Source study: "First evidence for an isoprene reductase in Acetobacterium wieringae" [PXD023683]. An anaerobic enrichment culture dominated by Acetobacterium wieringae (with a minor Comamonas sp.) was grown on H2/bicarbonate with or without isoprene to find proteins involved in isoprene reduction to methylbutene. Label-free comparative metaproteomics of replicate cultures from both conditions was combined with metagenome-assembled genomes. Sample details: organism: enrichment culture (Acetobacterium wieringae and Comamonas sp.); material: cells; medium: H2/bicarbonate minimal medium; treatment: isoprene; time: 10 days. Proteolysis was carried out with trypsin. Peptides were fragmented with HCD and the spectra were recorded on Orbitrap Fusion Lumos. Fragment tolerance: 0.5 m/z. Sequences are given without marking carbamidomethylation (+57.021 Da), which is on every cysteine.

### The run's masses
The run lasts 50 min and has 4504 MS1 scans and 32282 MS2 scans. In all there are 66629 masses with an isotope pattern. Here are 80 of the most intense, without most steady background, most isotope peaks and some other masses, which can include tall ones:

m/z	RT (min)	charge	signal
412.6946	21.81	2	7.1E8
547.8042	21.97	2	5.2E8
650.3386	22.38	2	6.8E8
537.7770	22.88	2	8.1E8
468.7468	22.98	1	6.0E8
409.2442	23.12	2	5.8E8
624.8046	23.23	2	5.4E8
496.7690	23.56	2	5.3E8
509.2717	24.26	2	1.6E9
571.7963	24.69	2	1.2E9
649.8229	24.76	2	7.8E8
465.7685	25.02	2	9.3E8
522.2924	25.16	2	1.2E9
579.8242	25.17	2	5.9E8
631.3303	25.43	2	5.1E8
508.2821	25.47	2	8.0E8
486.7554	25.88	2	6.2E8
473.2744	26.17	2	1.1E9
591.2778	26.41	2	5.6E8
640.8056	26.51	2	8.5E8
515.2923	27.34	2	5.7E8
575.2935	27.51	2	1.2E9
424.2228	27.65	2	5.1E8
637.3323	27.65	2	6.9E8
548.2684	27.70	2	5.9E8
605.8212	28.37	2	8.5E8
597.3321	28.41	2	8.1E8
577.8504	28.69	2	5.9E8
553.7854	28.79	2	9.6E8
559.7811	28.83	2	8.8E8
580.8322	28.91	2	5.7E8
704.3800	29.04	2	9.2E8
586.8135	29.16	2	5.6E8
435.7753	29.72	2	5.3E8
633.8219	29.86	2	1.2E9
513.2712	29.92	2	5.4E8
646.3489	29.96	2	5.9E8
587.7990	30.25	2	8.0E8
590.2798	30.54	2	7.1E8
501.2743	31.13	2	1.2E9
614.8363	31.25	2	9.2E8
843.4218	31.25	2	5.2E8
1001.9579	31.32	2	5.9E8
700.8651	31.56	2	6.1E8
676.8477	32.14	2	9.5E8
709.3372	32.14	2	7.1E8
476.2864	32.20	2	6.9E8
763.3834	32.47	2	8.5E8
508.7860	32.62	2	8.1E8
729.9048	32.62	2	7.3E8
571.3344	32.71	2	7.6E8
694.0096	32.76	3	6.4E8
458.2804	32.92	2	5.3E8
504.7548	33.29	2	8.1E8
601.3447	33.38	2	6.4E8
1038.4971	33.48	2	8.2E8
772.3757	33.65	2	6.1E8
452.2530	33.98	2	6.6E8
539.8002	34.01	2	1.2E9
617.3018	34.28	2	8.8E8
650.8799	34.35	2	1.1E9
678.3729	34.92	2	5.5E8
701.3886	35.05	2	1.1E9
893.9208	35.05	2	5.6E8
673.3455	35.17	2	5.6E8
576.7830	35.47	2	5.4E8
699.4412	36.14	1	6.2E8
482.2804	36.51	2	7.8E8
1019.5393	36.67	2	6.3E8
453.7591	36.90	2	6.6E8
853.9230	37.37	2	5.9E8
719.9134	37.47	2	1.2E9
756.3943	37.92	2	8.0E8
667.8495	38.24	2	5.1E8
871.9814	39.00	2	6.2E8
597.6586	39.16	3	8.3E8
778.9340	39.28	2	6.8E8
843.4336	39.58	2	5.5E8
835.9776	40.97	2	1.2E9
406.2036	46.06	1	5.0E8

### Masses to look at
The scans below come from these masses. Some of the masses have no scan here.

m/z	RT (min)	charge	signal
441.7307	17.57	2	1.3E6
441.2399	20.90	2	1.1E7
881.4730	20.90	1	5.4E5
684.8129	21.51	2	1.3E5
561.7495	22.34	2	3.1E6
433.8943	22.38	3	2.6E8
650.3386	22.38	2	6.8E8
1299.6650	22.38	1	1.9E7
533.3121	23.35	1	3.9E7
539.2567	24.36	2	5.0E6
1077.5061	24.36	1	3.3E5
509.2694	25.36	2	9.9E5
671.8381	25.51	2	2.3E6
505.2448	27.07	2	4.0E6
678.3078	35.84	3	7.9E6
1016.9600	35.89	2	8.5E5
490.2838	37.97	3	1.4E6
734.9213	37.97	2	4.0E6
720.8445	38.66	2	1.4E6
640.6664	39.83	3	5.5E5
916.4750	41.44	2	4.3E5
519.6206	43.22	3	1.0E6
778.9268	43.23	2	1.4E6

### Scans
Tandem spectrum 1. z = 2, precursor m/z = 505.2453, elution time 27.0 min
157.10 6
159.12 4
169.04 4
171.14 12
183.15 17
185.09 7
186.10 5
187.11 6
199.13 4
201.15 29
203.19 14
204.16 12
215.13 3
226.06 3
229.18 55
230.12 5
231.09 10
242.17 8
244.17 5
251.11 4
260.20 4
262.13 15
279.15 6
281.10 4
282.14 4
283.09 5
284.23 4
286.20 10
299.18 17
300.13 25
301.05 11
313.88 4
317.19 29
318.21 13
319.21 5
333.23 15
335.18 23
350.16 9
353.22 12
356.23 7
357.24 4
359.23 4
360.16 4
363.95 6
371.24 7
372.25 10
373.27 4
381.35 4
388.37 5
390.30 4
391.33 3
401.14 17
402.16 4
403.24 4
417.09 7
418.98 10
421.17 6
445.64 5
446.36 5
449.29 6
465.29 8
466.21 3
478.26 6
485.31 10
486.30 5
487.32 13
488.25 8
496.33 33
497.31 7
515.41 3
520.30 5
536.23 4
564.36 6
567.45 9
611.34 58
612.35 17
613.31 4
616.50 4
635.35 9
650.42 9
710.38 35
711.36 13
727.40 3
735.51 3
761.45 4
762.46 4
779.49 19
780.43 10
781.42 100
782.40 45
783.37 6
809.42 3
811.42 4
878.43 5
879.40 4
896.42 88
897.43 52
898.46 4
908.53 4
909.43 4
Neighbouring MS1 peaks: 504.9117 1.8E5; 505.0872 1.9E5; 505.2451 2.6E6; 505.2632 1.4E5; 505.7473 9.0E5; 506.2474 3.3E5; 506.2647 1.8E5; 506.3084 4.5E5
Call: LDAVDYADK
Conf.: 0.99
Lower-ranked matches: n/a
Assigned peaks: 201.15 -> a2+, 229.18 -> b2+, 244.17 -> y2-H2O+, 262.13 -> y2+, 300.13 -> b3+, 333.23 -> y3+, 381.35 -> b4-H2O+, 478.26 -> y4-H2O+, 611.34 -> y5+, 612.35 -> y5+ iso1, 710.38 -> y6+, 711.36 -> y6+ iso1, 781.42 -> y7+, 782.40 -> y7+ iso1, 878.43 -> y8-H2O+, 896.42 -> y8+, 897.43 -> y8+ iso1

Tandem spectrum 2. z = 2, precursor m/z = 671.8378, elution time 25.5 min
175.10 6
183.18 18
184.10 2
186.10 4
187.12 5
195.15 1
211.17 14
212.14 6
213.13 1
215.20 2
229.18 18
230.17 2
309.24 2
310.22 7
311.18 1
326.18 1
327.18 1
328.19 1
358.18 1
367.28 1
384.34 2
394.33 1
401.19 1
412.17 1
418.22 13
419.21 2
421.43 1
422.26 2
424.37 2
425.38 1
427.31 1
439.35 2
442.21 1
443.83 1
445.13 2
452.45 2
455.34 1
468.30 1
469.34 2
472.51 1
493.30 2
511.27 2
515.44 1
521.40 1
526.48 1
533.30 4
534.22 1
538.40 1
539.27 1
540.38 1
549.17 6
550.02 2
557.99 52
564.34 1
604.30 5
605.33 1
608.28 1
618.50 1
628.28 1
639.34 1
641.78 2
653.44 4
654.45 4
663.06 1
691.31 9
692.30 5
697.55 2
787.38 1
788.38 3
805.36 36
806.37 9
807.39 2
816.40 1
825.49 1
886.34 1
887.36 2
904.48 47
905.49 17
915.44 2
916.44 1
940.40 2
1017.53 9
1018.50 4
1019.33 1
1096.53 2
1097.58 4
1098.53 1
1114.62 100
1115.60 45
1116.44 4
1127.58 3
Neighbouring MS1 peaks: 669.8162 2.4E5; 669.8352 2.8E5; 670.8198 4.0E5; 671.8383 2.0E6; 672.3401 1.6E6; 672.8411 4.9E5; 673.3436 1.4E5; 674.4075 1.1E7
Call: [Carbamyl]-GKPIVNSADAGDR
Conf.: 0.85
Lower-ranked matches: n/a
Assigned peaks: 175.10 -> y1+, 211.17 -> b2-H2O+, 229.18 -> b2+, 309.24 -> b3-NH3+, 418.22 -> y4+, 419.21 -> y4+ iso1, 533.30 -> y5+, 534.22 -> y5+ iso1, 557.99 -> y11++, 604.30 -> y6+, 605.33 -> y6+ iso1, 691.31 -> y7+, 692.30 -> y7+ iso1, 788.38 -> y8-NH3+, 805.36 -> y8+, 806.37 -> y8+ iso1, 887.36 -> y9-NH3+, 904.48 -> y9+, 905.49 -> y9+ iso1, 1017.53 -> y10+, 1018.50 -> y10+ iso1, 1096.53 -> y11-H2O+, 1097.58 -> y11-NH3+, 1098.53 -> y11-NH3+ iso1, 1114.62 -> y11+, 1115.60 -> y11+ iso1

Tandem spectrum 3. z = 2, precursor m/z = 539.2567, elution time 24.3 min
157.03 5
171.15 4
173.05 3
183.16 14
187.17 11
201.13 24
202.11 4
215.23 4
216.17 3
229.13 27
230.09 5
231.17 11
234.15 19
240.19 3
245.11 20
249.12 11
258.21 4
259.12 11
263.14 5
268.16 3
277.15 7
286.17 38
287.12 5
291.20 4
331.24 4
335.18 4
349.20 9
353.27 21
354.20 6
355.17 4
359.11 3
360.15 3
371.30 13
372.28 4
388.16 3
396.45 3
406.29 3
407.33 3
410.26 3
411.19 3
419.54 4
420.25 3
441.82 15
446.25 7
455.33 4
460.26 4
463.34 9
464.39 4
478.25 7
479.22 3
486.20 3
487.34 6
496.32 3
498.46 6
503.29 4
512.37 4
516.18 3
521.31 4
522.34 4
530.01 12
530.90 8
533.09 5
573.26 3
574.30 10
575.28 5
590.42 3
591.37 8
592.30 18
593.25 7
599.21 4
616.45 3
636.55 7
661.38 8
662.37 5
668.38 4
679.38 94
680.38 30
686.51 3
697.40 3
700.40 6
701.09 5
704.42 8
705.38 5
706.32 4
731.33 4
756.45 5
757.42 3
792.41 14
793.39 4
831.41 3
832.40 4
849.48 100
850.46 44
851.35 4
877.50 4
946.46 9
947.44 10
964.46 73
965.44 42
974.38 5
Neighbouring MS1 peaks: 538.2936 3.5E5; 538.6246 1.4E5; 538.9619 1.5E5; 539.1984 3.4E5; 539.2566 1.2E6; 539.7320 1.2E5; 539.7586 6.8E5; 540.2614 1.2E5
Call: LDGLSNEDSK
Conf.: 0.99
Lower-ranked matches: n/a
Assigned peaks: 201.13 -> a2+, 229.13 -> b2+, 234.15 -> y2+, 258.21 -> a3+, 268.16 -> b3-H2O+, 286.17 -> b3+, 349.20 -> y3+, 371.30 -> a4+, 460.26 -> y4-H2O+, 478.25 -> y4+, 486.20 -> b5+, 574.30 -> y5-H2O+, 592.30 -> y5+, 593.25 -> y5+ iso1, 661.38 -> y6-H2O+, 679.38 -> y6+, 680.38 -> y6+ iso1, 792.41 -> y7+, 793.39 -> y7+ iso1, 831.41 -> y8-H2O+, 832.40 -> y8-NH3+, 849.48 -> y8+, 850.46 -> y8+ iso1, 946.46 -> y9-H2O+, 947.44 -> y9-NH3+, 964.46 -> y9+, 965.44 -> y9+ iso1

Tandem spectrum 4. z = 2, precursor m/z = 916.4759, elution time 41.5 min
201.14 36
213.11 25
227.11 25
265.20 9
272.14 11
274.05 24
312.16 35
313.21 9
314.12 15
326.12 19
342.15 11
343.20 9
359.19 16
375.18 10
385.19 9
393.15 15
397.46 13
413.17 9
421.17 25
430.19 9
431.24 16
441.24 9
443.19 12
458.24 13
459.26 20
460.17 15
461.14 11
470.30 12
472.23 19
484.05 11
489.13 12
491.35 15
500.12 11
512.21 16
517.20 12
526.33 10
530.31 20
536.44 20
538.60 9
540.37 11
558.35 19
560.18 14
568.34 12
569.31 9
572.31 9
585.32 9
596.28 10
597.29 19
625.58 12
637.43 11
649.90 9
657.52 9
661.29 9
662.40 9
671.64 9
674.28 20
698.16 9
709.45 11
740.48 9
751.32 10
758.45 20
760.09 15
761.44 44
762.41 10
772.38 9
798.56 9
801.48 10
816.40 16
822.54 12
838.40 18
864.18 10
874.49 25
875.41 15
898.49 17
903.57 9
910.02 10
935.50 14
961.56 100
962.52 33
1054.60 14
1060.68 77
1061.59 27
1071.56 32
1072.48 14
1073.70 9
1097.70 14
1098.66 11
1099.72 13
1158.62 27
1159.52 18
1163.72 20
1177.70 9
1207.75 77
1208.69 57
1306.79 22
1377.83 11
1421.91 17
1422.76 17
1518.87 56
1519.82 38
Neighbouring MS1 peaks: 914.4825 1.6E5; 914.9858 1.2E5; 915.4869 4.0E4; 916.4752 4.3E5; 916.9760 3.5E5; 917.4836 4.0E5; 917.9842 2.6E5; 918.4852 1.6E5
Call: AELPDVFVSLSSEVSPR
Conf.: 0.99
Lower-ranked matches: n/a
Assigned peaks: 201.14 -> b2+, 272.14 -> y2+, 314.12 -> b3+, 359.19 -> y3+, 458.24 -> y4+, 526.33 -> b5+, 597.29 -> a6+, 674.28 -> y6+, 760.09 -> y14++, 761.44 -> y7+, 762.41 -> y7+ iso1, 772.38 -> b7+, 874.49 -> y8+, 875.41 -> y8+ iso1, 961.56 -> y9+, 962.52 -> y9+ iso1, 1060.68 -> y10+, 1061.59 -> y10+ iso1, 1071.56 -> b10+, 1072.48 -> b10+ iso1, 1158.62 -> b11+, 1159.52 -> b11+ iso1, 1207.75 -> y11+, 1208.69 -> y11+ iso1, 1306.79 -> y12+, 1421.91 -> y13+, 1422.76 -> y13+ iso1, 1518.87 -> y14+, 1519.82 -> y14+ iso1

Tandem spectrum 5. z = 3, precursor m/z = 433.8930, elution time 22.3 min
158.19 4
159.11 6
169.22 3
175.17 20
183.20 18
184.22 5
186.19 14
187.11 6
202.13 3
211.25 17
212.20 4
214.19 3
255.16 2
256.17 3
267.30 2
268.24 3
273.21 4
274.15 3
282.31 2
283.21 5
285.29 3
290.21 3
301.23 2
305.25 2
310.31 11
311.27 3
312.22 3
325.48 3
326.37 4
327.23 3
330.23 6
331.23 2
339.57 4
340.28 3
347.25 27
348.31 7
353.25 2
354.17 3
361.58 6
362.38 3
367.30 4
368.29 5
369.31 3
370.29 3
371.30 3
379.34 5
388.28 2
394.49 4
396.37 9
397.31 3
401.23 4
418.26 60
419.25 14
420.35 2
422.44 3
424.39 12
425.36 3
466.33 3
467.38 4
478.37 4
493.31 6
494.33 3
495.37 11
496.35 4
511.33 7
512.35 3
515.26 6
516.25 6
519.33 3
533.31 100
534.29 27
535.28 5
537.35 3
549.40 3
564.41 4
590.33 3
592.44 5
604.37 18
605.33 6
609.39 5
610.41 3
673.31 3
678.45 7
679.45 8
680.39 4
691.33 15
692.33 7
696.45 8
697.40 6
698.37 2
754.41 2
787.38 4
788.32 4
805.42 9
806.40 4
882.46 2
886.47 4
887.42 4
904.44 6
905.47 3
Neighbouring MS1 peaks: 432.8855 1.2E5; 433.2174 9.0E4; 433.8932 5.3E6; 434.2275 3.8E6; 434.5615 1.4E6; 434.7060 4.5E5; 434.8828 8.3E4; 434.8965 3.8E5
Against scan 2, the neutral mass is about 43.00 Da lighter. The peaks in common include that scan's y1+, y4+, y5+, y6+, y7+, y8+ and y9+. Moved by the same mass: that scan's b2+ to 186.19.
Call: GKPIVNSADAGDR
Conf.: 0.99
Lower-ranked matches: n/a
Assigned peaks: 175.17 -> y1+, 186.19 -> b2+, 283.21 -> b3+, 290.21 -> y2+, 347.25 -> y3+, 396.37 -> b4+, 397.31 -> b4+ iso1, 418.26 -> y4+, 419.25 -> y4+ iso1, 495.37 -> b5+, 496.35 -> b5+ iso1, 533.31 -> y5+, 534.29 -> y5+ iso1, 604.37 -> y6+, 605.33 -> y6+ iso1, 609.39 -> b6+, 679.45 -> b7-NH3+, 680.39 -> b7-NH3+ iso1, 691.33 -> y7+, 692.33 -> y7+ iso1, 696.45 -> b7+, 805.42 -> y8+, 806.40 -> y8+ iso1, 882.46 -> b9+, 904.44 -> y9+, 905.47 -> y9+ iso1

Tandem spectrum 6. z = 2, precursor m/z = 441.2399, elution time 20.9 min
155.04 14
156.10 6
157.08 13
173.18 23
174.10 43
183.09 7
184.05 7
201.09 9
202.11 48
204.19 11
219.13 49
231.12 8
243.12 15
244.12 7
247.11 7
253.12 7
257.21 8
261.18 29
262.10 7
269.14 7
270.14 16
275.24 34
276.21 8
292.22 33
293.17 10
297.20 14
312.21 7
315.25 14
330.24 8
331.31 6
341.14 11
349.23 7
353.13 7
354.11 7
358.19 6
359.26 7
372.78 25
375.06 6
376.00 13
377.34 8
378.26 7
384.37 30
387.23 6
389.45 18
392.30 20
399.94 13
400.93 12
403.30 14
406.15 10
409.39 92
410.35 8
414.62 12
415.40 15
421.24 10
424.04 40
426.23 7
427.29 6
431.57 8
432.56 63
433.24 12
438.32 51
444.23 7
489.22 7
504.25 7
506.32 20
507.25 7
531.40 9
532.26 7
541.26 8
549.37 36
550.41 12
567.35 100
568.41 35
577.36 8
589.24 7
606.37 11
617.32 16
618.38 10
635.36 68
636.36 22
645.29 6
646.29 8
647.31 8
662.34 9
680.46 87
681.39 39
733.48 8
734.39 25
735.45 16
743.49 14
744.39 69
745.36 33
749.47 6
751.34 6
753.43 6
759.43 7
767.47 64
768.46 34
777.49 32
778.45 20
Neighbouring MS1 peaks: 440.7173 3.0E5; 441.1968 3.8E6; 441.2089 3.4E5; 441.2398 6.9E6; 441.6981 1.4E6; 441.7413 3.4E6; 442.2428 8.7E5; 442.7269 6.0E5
Call: NSIEYKK
Conf.: 0.99
Lower-ranked matches: n/a
Assigned peaks: 174.10 -> a2+, 202.11 -> b2+, 257.21 -> y2-H2O+, 275.24 -> y2+, 297.20 -> b3-H2O+, 315.25 -> b3+, 384.37 -> y6++, 421.24 -> y3-NH3+, 426.23 -> b4-H2O+, 432.56 -> precursor-H2O++, 438.32 -> y3+, 444.23 -> b4+, 567.35 -> y4+, 568.41 -> y4+ iso1, 589.24 -> b5-H2O+, 680.46 -> y5+, 681.39 -> y5+ iso1, 749.47 -> y6-H2O+, 767.47 -> y6+, 768.46 -> y6+ iso1

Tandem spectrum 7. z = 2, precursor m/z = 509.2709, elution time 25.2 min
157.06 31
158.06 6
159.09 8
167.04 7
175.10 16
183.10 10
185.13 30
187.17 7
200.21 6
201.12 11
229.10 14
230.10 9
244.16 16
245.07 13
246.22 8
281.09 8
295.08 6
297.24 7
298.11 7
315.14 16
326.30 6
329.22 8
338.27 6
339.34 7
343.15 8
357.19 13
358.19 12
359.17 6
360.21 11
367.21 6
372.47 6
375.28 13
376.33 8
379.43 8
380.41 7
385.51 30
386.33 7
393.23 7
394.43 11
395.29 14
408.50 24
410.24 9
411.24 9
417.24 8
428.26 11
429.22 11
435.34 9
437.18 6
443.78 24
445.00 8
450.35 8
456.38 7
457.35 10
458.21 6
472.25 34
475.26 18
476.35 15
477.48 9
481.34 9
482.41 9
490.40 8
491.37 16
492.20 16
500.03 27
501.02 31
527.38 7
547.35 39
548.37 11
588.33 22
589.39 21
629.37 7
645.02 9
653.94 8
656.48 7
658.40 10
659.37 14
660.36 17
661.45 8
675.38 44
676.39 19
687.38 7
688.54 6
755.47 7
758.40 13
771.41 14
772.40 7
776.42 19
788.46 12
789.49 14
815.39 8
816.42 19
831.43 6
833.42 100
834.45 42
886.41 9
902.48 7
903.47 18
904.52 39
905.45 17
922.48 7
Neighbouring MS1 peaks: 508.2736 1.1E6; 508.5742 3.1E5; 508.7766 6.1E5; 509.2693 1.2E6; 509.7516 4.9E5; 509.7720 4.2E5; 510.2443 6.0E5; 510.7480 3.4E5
Call: none found

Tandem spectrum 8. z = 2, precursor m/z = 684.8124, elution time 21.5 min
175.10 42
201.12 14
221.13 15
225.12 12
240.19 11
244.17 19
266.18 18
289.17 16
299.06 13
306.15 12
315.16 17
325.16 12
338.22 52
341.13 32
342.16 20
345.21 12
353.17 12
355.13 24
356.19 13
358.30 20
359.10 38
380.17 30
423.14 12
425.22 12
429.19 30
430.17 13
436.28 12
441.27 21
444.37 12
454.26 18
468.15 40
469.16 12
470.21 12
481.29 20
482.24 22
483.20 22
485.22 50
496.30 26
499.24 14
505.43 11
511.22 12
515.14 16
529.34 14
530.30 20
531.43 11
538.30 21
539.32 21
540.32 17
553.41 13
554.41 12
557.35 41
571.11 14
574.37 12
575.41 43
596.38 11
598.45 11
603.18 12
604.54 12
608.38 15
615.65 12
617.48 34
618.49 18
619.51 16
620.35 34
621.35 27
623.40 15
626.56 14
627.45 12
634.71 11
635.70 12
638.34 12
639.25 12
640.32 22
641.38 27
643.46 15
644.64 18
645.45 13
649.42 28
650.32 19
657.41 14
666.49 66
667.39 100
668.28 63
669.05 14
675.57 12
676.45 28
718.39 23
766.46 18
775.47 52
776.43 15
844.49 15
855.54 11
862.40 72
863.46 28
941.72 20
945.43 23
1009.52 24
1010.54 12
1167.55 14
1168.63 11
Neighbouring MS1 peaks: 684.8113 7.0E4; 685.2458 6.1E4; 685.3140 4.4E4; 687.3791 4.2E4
Call: SNGTM[Oxidation]SGTSGQGLR
Conf.: 0.98
Lower-ranked matches: n/a
Assigned peaks: 175.10 -> y1+, 345.21 -> y3+, 505.43 -> y10++, 530.30 -> y5+, 617.48 -> y6+, 618.49 -> y6+ iso1, 718.39 -> y7+, 775.47 -> y8+, 776.43 -> y8+ iso1, 862.40 -> y9+, 863.46 -> y9+ iso1, 1009.52 -> y10+, 1010.54 -> y10+ iso1, 1167.55 -> y12+, 1168.63 -> y12+ iso1

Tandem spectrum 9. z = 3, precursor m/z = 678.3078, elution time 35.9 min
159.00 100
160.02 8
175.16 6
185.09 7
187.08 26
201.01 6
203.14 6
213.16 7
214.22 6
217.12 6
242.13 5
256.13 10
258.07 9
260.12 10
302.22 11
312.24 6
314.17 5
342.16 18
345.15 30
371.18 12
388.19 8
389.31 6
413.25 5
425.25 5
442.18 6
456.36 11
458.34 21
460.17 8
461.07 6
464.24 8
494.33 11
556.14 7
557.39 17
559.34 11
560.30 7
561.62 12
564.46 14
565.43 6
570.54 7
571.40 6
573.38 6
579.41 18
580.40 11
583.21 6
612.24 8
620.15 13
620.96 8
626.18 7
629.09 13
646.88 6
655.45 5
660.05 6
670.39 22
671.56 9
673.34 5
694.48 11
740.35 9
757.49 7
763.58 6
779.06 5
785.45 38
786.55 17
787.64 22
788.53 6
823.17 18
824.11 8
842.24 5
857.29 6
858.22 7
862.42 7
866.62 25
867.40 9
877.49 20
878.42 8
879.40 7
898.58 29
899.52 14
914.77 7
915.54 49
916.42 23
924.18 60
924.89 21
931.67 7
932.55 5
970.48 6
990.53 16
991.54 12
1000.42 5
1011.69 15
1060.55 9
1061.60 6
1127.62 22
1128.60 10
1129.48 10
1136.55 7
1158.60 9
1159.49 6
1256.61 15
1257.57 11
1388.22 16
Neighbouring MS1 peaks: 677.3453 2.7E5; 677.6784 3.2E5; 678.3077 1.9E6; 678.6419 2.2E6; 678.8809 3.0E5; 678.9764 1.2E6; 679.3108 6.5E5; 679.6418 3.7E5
Call: SVDSAWMEHIDNMEQLK
Conf.: 0.99
Lower-ranked matches: n/a
Assigned peaks: 159.00 -> Imm-W, 187.08 -> b2+, 260.12 -> y2+, 302.22 -> b3+, 371.18 -> b4-H2O+ or y3-NH3+, 388.19 -> y3+, 442.18 -> b5-H2O+, 460.17 -> b5+, 564.46 -> y9++, 629.09 -> y10++, 694.48 -> y11++, 787.64 -> y12++, 823.17 -> y13++ or b14++, 866.62 -> y14++, 877.49 -> y7+, 878.42 -> y7+ iso1, 924.18 -> y15++, 990.53 -> y8+, 991.54 -> y8+ iso1, 1127.62 -> y9+, 1128.60 -> y9+ iso1, 1256.61 -> y10+, 1257.57 -> y10+ iso1

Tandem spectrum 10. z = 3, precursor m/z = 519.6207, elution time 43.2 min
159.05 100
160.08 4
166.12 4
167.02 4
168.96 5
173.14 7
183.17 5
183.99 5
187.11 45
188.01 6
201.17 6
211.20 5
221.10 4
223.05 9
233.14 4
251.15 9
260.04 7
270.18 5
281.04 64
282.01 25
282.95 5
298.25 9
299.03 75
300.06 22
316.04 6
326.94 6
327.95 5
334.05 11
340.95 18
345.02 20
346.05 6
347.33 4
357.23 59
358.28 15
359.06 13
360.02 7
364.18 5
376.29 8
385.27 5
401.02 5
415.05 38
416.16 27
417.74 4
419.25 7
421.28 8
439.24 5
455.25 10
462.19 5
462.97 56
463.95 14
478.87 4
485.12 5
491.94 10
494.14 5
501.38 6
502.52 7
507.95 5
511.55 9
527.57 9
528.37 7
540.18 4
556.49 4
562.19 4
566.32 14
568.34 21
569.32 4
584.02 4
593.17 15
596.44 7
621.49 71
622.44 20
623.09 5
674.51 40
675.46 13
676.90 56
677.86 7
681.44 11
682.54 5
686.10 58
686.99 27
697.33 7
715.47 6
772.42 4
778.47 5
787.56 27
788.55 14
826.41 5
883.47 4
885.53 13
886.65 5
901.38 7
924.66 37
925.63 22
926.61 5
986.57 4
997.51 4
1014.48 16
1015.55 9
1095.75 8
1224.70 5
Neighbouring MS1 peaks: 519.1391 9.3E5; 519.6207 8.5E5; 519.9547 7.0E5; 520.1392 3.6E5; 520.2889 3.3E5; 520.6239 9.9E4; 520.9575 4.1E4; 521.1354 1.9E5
Call: DAEGFIHLFGLPLK
Conf.: 0.99
Lower-ranked matches: n/a
Assigned peaks: 159.05 -> a2+, 187.11 -> b2+, 357.23 -> y3+, 358.28 -> y3+ iso1, 415.05 -> y11+++, 462.97 -> y8++, 593.17 -> y10++, 621.49 -> y11++, 674.51 -> y6+, 675.46 -> y6+ iso1, 676.90 -> y12-H2O++, 686.10 -> y12++, 787.56 -> y7+, 788.55 -> y7+ iso1, 883.47 -> b8+, 924.66 -> y8+, 925.63 -> y8+ iso1

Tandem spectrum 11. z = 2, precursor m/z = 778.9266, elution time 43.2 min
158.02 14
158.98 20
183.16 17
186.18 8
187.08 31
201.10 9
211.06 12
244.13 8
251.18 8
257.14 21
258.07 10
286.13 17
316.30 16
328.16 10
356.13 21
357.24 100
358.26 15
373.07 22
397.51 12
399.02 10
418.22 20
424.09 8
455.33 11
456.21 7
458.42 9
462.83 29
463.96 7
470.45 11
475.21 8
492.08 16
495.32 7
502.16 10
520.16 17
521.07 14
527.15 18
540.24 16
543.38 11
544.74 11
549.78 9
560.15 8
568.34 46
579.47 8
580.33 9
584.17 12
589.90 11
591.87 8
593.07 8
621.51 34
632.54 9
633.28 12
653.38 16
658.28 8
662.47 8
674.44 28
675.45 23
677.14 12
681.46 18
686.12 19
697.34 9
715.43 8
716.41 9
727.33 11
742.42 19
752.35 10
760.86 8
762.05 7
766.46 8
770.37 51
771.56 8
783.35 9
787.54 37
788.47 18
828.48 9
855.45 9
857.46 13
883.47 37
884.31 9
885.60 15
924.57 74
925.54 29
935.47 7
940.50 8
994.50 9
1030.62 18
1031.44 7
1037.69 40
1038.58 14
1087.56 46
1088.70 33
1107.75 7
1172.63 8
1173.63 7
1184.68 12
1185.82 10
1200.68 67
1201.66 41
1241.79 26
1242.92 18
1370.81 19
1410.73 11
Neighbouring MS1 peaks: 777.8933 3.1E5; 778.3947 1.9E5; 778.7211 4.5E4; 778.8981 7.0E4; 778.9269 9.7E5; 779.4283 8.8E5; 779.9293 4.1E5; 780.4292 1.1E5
The same neutral mass as scan 10, at another charge and at about the same time. The peaks in common include scan 10's b8+, y3+, y6+, y7+, y8+, y8++, y11++ and y12++.
Call: DAEGFIHLFGLPLK
Conf.: 0.99
Lower-ranked matches: n/a
Assigned peaks: 187.08 -> b2+, 357.24 -> y3+, 358.26 -> y3+ iso1, 373.07 -> b4+, 462.83 -> y8++, 470.45 -> y4+, 502.16 -> b5-H2O+, 520.16 -> b5+, 621.51 -> y11++, 633.28 -> b6+, 674.44 -> y6+, 686.12 -> y12++, 742.42 -> a7+, 752.35 -> b7-H2O+, 787.54 -> y7+, 788.47 -> y7+ iso1, 855.45 -> a8+, 883.47 -> b8+, 884.31 -> b8+ iso1, 924.57 -> y8+, 925.54 -> y8+ iso1, 1030.62 -> b9+, 1031.44 -> b9+ iso1, 1037.69 -> y9+, 1038.58 -> y9+ iso1, 1087.56 -> b10+, 1088.70 -> b10+ iso1, 1172.63 -> a11+, 1184.68 -> y10+, 1185.82 -> y10+ iso1, 1200.68 -> b11+, 1201.66 -> b11+ iso1, 1241.79 -> y11+, 1242.92 -> y11+ iso1, 1370.81 -> y12+, 1410.73 -> b13+

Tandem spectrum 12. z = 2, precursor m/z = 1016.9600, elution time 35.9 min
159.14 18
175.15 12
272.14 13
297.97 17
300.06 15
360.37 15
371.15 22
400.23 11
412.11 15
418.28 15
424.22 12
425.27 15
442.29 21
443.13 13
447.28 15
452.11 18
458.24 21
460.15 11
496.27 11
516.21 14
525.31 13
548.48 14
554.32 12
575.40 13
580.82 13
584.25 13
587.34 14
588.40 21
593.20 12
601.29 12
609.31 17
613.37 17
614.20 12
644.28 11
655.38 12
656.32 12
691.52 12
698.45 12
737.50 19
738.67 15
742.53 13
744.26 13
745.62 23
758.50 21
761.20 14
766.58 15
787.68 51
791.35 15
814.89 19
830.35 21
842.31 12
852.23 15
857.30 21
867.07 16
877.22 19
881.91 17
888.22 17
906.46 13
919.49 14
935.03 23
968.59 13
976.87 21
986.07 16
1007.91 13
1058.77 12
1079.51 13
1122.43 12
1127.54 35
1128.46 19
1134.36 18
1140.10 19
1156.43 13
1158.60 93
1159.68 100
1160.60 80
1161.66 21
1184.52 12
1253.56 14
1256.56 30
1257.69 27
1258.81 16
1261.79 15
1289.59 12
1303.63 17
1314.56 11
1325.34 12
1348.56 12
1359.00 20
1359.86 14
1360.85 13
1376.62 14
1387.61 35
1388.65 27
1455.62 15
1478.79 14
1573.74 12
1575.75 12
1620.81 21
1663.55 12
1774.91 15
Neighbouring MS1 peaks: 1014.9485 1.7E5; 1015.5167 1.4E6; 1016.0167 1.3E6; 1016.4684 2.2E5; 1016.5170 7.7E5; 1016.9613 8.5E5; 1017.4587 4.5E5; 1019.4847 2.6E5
Same neutral mass as scan 9, in a different charge state and at about the same time. Shared peaks include scan 9's b5+, y7+, y9+, y10+ and y12++.
Call: SVDSAWMEHIDNMEQLK
Conf.: 0.90
Lower-ranked matches: n/a
Assigned peaks: 371.15 -> b4-H2O+ or y3-NH3+, 442.29 -> b5-H2O+, 460.15 -> b5+, 744.26 -> y6-H2O+, 787.68 -> y12++, 877.22 -> y7+, 906.46 -> b8+, 1007.91 -> precursor-H2O++, 1127.54 -> y9+, 1128.46 -> y9+ iso1, 1156.43 -> b10+, 1253.56 -> b11-H2O+, 1256.56 -> y10+, 1257.69 -> y10+ iso1, 1387.61 -> y11+, 1388.65 -> y11+ iso1, 1573.74 -> y12+

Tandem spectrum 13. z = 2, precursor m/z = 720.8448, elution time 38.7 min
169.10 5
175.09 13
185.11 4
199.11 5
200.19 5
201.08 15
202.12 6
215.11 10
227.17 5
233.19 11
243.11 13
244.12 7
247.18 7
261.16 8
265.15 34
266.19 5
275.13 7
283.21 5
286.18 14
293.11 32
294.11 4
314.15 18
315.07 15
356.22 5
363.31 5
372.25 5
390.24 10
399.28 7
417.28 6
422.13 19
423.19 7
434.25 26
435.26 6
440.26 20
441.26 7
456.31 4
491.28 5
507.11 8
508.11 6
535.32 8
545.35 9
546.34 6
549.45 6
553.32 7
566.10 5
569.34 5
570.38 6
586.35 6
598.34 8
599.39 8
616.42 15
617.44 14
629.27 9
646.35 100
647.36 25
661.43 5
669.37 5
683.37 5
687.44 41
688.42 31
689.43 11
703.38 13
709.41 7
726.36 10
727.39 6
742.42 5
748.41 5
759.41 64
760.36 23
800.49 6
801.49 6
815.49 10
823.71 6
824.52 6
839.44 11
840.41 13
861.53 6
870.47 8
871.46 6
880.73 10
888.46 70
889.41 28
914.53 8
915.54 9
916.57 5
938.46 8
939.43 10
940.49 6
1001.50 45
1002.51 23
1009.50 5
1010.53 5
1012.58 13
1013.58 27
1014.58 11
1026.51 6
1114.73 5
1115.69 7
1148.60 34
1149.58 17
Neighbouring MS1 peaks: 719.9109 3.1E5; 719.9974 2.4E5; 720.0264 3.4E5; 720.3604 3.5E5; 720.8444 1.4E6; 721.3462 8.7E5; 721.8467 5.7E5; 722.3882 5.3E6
Call: EYFLELPDMQR
Conf.: 0.99
Lower-ranked matches: n/a
Assigned peaks: 175.09 -> y1+, 265.15 -> a2+, 275.13 -> b2-H2O+, 286.18 -> y2-NH3+, 293.11 -> b2+, 417.28 -> y3-NH3+, 422.13 -> b3-H2O+, 434.25 -> y3+, 435.26 -> y3+ iso1, 440.26 -> b3+, 441.26 -> b3+ iso1, 535.32 -> b4-H2O+, 553.32 -> b4+, 629.27 -> y5-NH3+, 646.35 -> y5+, 647.36 -> y5+ iso1, 742.42 -> y6-NH3+, 759.41 -> y6+, 760.36 -> y6+ iso1, 870.47 -> y7-H2O+, 888.46 -> y7+, 889.41 -> y7+ iso1, 1001.50 -> y8+, 1002.51 -> y8+ iso1, 1148.60 -> y9+, 1149.58 -> y9+ iso1

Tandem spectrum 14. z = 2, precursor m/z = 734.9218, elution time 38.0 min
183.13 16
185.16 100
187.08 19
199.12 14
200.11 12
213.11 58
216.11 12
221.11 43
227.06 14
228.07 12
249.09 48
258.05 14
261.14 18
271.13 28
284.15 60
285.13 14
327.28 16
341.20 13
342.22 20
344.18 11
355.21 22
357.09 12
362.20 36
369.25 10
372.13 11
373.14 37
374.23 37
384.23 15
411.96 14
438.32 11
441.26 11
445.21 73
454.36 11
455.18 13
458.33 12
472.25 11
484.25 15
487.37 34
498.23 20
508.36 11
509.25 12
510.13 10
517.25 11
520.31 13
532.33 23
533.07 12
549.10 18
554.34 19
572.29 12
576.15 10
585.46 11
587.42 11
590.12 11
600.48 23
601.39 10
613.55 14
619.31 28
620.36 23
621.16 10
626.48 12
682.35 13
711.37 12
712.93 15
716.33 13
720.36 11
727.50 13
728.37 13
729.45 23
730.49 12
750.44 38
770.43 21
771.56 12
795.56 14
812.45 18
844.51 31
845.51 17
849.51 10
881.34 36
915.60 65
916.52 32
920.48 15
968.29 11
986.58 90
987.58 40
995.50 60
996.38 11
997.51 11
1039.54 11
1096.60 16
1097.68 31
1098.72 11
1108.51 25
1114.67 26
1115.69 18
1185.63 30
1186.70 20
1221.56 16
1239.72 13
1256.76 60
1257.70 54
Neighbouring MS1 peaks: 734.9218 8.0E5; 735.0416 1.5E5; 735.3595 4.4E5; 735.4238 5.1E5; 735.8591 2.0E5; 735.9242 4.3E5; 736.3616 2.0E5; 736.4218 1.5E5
Call: VIAAQAADELLNIK
Conf.: 0.99
Lower-ranked matches: n/a
Assigned peaks: 185.16 -> a2+, 213.11 -> b2+, 284.15 -> b3+, 327.28 -> a4+, 355.21 -> b4+, 374.23 -> y3+, 458.33 -> y8++, 487.37 -> y4+, 554.34 -> b6+, 600.48 -> y5+, 601.39 -> y5+ iso1, 729.45 -> y6+, 730.49 -> y6+ iso1, 844.51 -> y7+, 845.51 -> y7+ iso1, 915.60 -> y8+, 916.52 -> y8+ iso1, 986.58 -> y9+, 987.58 -> y9+ iso1, 1096.60 -> y10-H2O+, 1114.67 -> y10+, 1115.69 -> y10+ iso1, 1185.63 -> y11+, 1186.70 -> y11+ iso1, 1239.72 -> y12-NH3+, 1256.76 -> y12+, 1257.70 -> y12+ iso1

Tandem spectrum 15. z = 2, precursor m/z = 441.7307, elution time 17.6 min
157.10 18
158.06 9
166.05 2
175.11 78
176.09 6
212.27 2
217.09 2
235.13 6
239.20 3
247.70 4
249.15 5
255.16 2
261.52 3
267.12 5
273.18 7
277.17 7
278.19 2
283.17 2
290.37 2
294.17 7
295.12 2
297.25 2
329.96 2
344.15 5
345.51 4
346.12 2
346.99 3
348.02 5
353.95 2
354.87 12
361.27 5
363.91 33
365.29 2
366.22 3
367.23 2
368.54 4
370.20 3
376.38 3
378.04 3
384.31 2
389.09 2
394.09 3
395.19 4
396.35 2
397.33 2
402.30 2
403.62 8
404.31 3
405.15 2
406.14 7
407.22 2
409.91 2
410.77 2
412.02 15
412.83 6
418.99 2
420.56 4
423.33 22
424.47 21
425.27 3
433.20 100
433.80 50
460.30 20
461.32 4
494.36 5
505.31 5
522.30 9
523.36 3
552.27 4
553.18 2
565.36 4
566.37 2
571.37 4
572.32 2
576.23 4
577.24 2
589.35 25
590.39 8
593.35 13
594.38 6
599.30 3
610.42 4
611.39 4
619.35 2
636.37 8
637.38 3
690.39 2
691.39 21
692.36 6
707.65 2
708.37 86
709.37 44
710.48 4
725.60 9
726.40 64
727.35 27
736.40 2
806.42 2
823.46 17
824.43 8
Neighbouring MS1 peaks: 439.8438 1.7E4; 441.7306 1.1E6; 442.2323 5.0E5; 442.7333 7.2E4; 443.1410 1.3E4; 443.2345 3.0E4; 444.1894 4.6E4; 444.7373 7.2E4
Call: RHEVADR
Conf.: 0.99
Lower-ranked matches: n/a
Assigned peaks: 157.10 -> y1-H2O+, 175.11 -> y1+, 273.18 -> y2-NH3+, 277.17 -> b2-NH3+, 294.17 -> b2+, 344.15 -> y3-NH3+, 354.87 -> b6++ or y6-H2O++, 361.27 -> y3+, 363.91 -> y6++, 395.19 -> a3+, 406.14 -> b3-NH3+, 407.22 -> b3-NH3+ iso1, 423.33 -> b3+, 433.20 -> precursor-H2O++, 460.30 -> y4+, 461.32 -> y4+ iso1, 505.31 -> b4-NH3+, 522.30 -> b4+, 523.36 -> b4+ iso1, 571.37 -> y5-H2O+, 589.35 -> y5+, 590.39 -> y5+ iso1, 593.35 -> b5+, 594.38 -> b5+ iso1, 690.39 -> b6-H2O+, 691.39 -> b6-NH3+, 692.36 -> b6-NH3+ iso1, 708.37 -> b6+, 709.37 -> b6+ iso1, 726.40 -> y6+, 727.35 -> y6+ iso1

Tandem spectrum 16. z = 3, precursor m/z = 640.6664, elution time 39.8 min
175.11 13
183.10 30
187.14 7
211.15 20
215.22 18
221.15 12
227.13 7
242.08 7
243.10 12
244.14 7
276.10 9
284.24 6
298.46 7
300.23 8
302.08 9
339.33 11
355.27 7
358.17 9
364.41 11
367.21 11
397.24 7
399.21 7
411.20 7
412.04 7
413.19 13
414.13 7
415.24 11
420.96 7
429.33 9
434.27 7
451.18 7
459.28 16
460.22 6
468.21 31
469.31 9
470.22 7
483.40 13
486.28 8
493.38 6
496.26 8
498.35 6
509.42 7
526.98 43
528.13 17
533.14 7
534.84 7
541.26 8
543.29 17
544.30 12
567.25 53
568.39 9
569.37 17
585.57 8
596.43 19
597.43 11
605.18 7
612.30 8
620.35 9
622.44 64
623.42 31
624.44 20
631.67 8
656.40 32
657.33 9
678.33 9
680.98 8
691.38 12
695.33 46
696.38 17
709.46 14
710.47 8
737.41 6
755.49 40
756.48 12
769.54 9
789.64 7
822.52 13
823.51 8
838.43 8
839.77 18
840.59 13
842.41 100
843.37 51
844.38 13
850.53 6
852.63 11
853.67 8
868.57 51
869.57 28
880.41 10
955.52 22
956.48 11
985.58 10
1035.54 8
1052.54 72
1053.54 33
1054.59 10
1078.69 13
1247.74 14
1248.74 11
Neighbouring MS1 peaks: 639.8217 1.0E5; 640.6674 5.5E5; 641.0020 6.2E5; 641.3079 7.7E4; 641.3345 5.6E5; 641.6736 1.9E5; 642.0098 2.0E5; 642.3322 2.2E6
Call: LETDTIDFYLLHGLNR
Conf.: 0.90
Lower-ranked matches: n/a
Assigned peaks: 175.11 -> y1+, 215.22 -> a2+, 243.10 -> b2+, 355.27 -> y6++, 459.28 -> y4+ or b4+, 468.21 -> b8++, 493.38 -> y8++, 567.25 -> y9++, 596.43 -> y5+, 680.98 -> y11++, 691.38 -> y6-H2O+, 709.46 -> y6+, 710.47 -> y6+ iso1, 822.52 -> y7+, 823.51 -> y7+ iso1, 839.77 -> y14++, 985.58 -> y8+, 1247.74 -> y10+, 1248.74 -> y10+ iso1

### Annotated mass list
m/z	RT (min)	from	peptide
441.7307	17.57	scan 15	RHEVADR
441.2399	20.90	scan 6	NSIEYKK
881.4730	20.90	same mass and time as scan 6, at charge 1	NSIEYKK
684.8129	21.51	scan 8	SNGTM[Oxidation]SGTSGQGLR
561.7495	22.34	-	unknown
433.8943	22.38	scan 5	GKPIVNSADAGDR
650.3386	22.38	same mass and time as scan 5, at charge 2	GKPIVNSADAGDR
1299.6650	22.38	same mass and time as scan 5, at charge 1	GKPIVNSADAGDR
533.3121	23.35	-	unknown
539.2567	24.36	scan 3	LDGLSNEDSK
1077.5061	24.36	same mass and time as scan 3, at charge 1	LDGLSNEDSK
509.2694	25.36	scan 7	unknown
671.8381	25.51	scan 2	[Carbamyl]-GKPIVNSADAGDR
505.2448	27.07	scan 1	LDAVDYADK
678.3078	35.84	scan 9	SVDSAWMEHIDNMEQLK
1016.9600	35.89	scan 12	SVDSAWMEHIDNMEQLK
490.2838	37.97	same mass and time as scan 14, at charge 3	VIAAQAADELLNIK
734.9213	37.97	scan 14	VIAAQAADELLNIK
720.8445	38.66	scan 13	EYFLELPDMQR
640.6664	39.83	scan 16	LETDTIDFYLLHGLNR
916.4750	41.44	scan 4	AELPDVFVSLSSEVSPR
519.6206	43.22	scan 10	DAEGFIHLFGLPLK
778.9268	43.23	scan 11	DAEGFIHLFGLPLK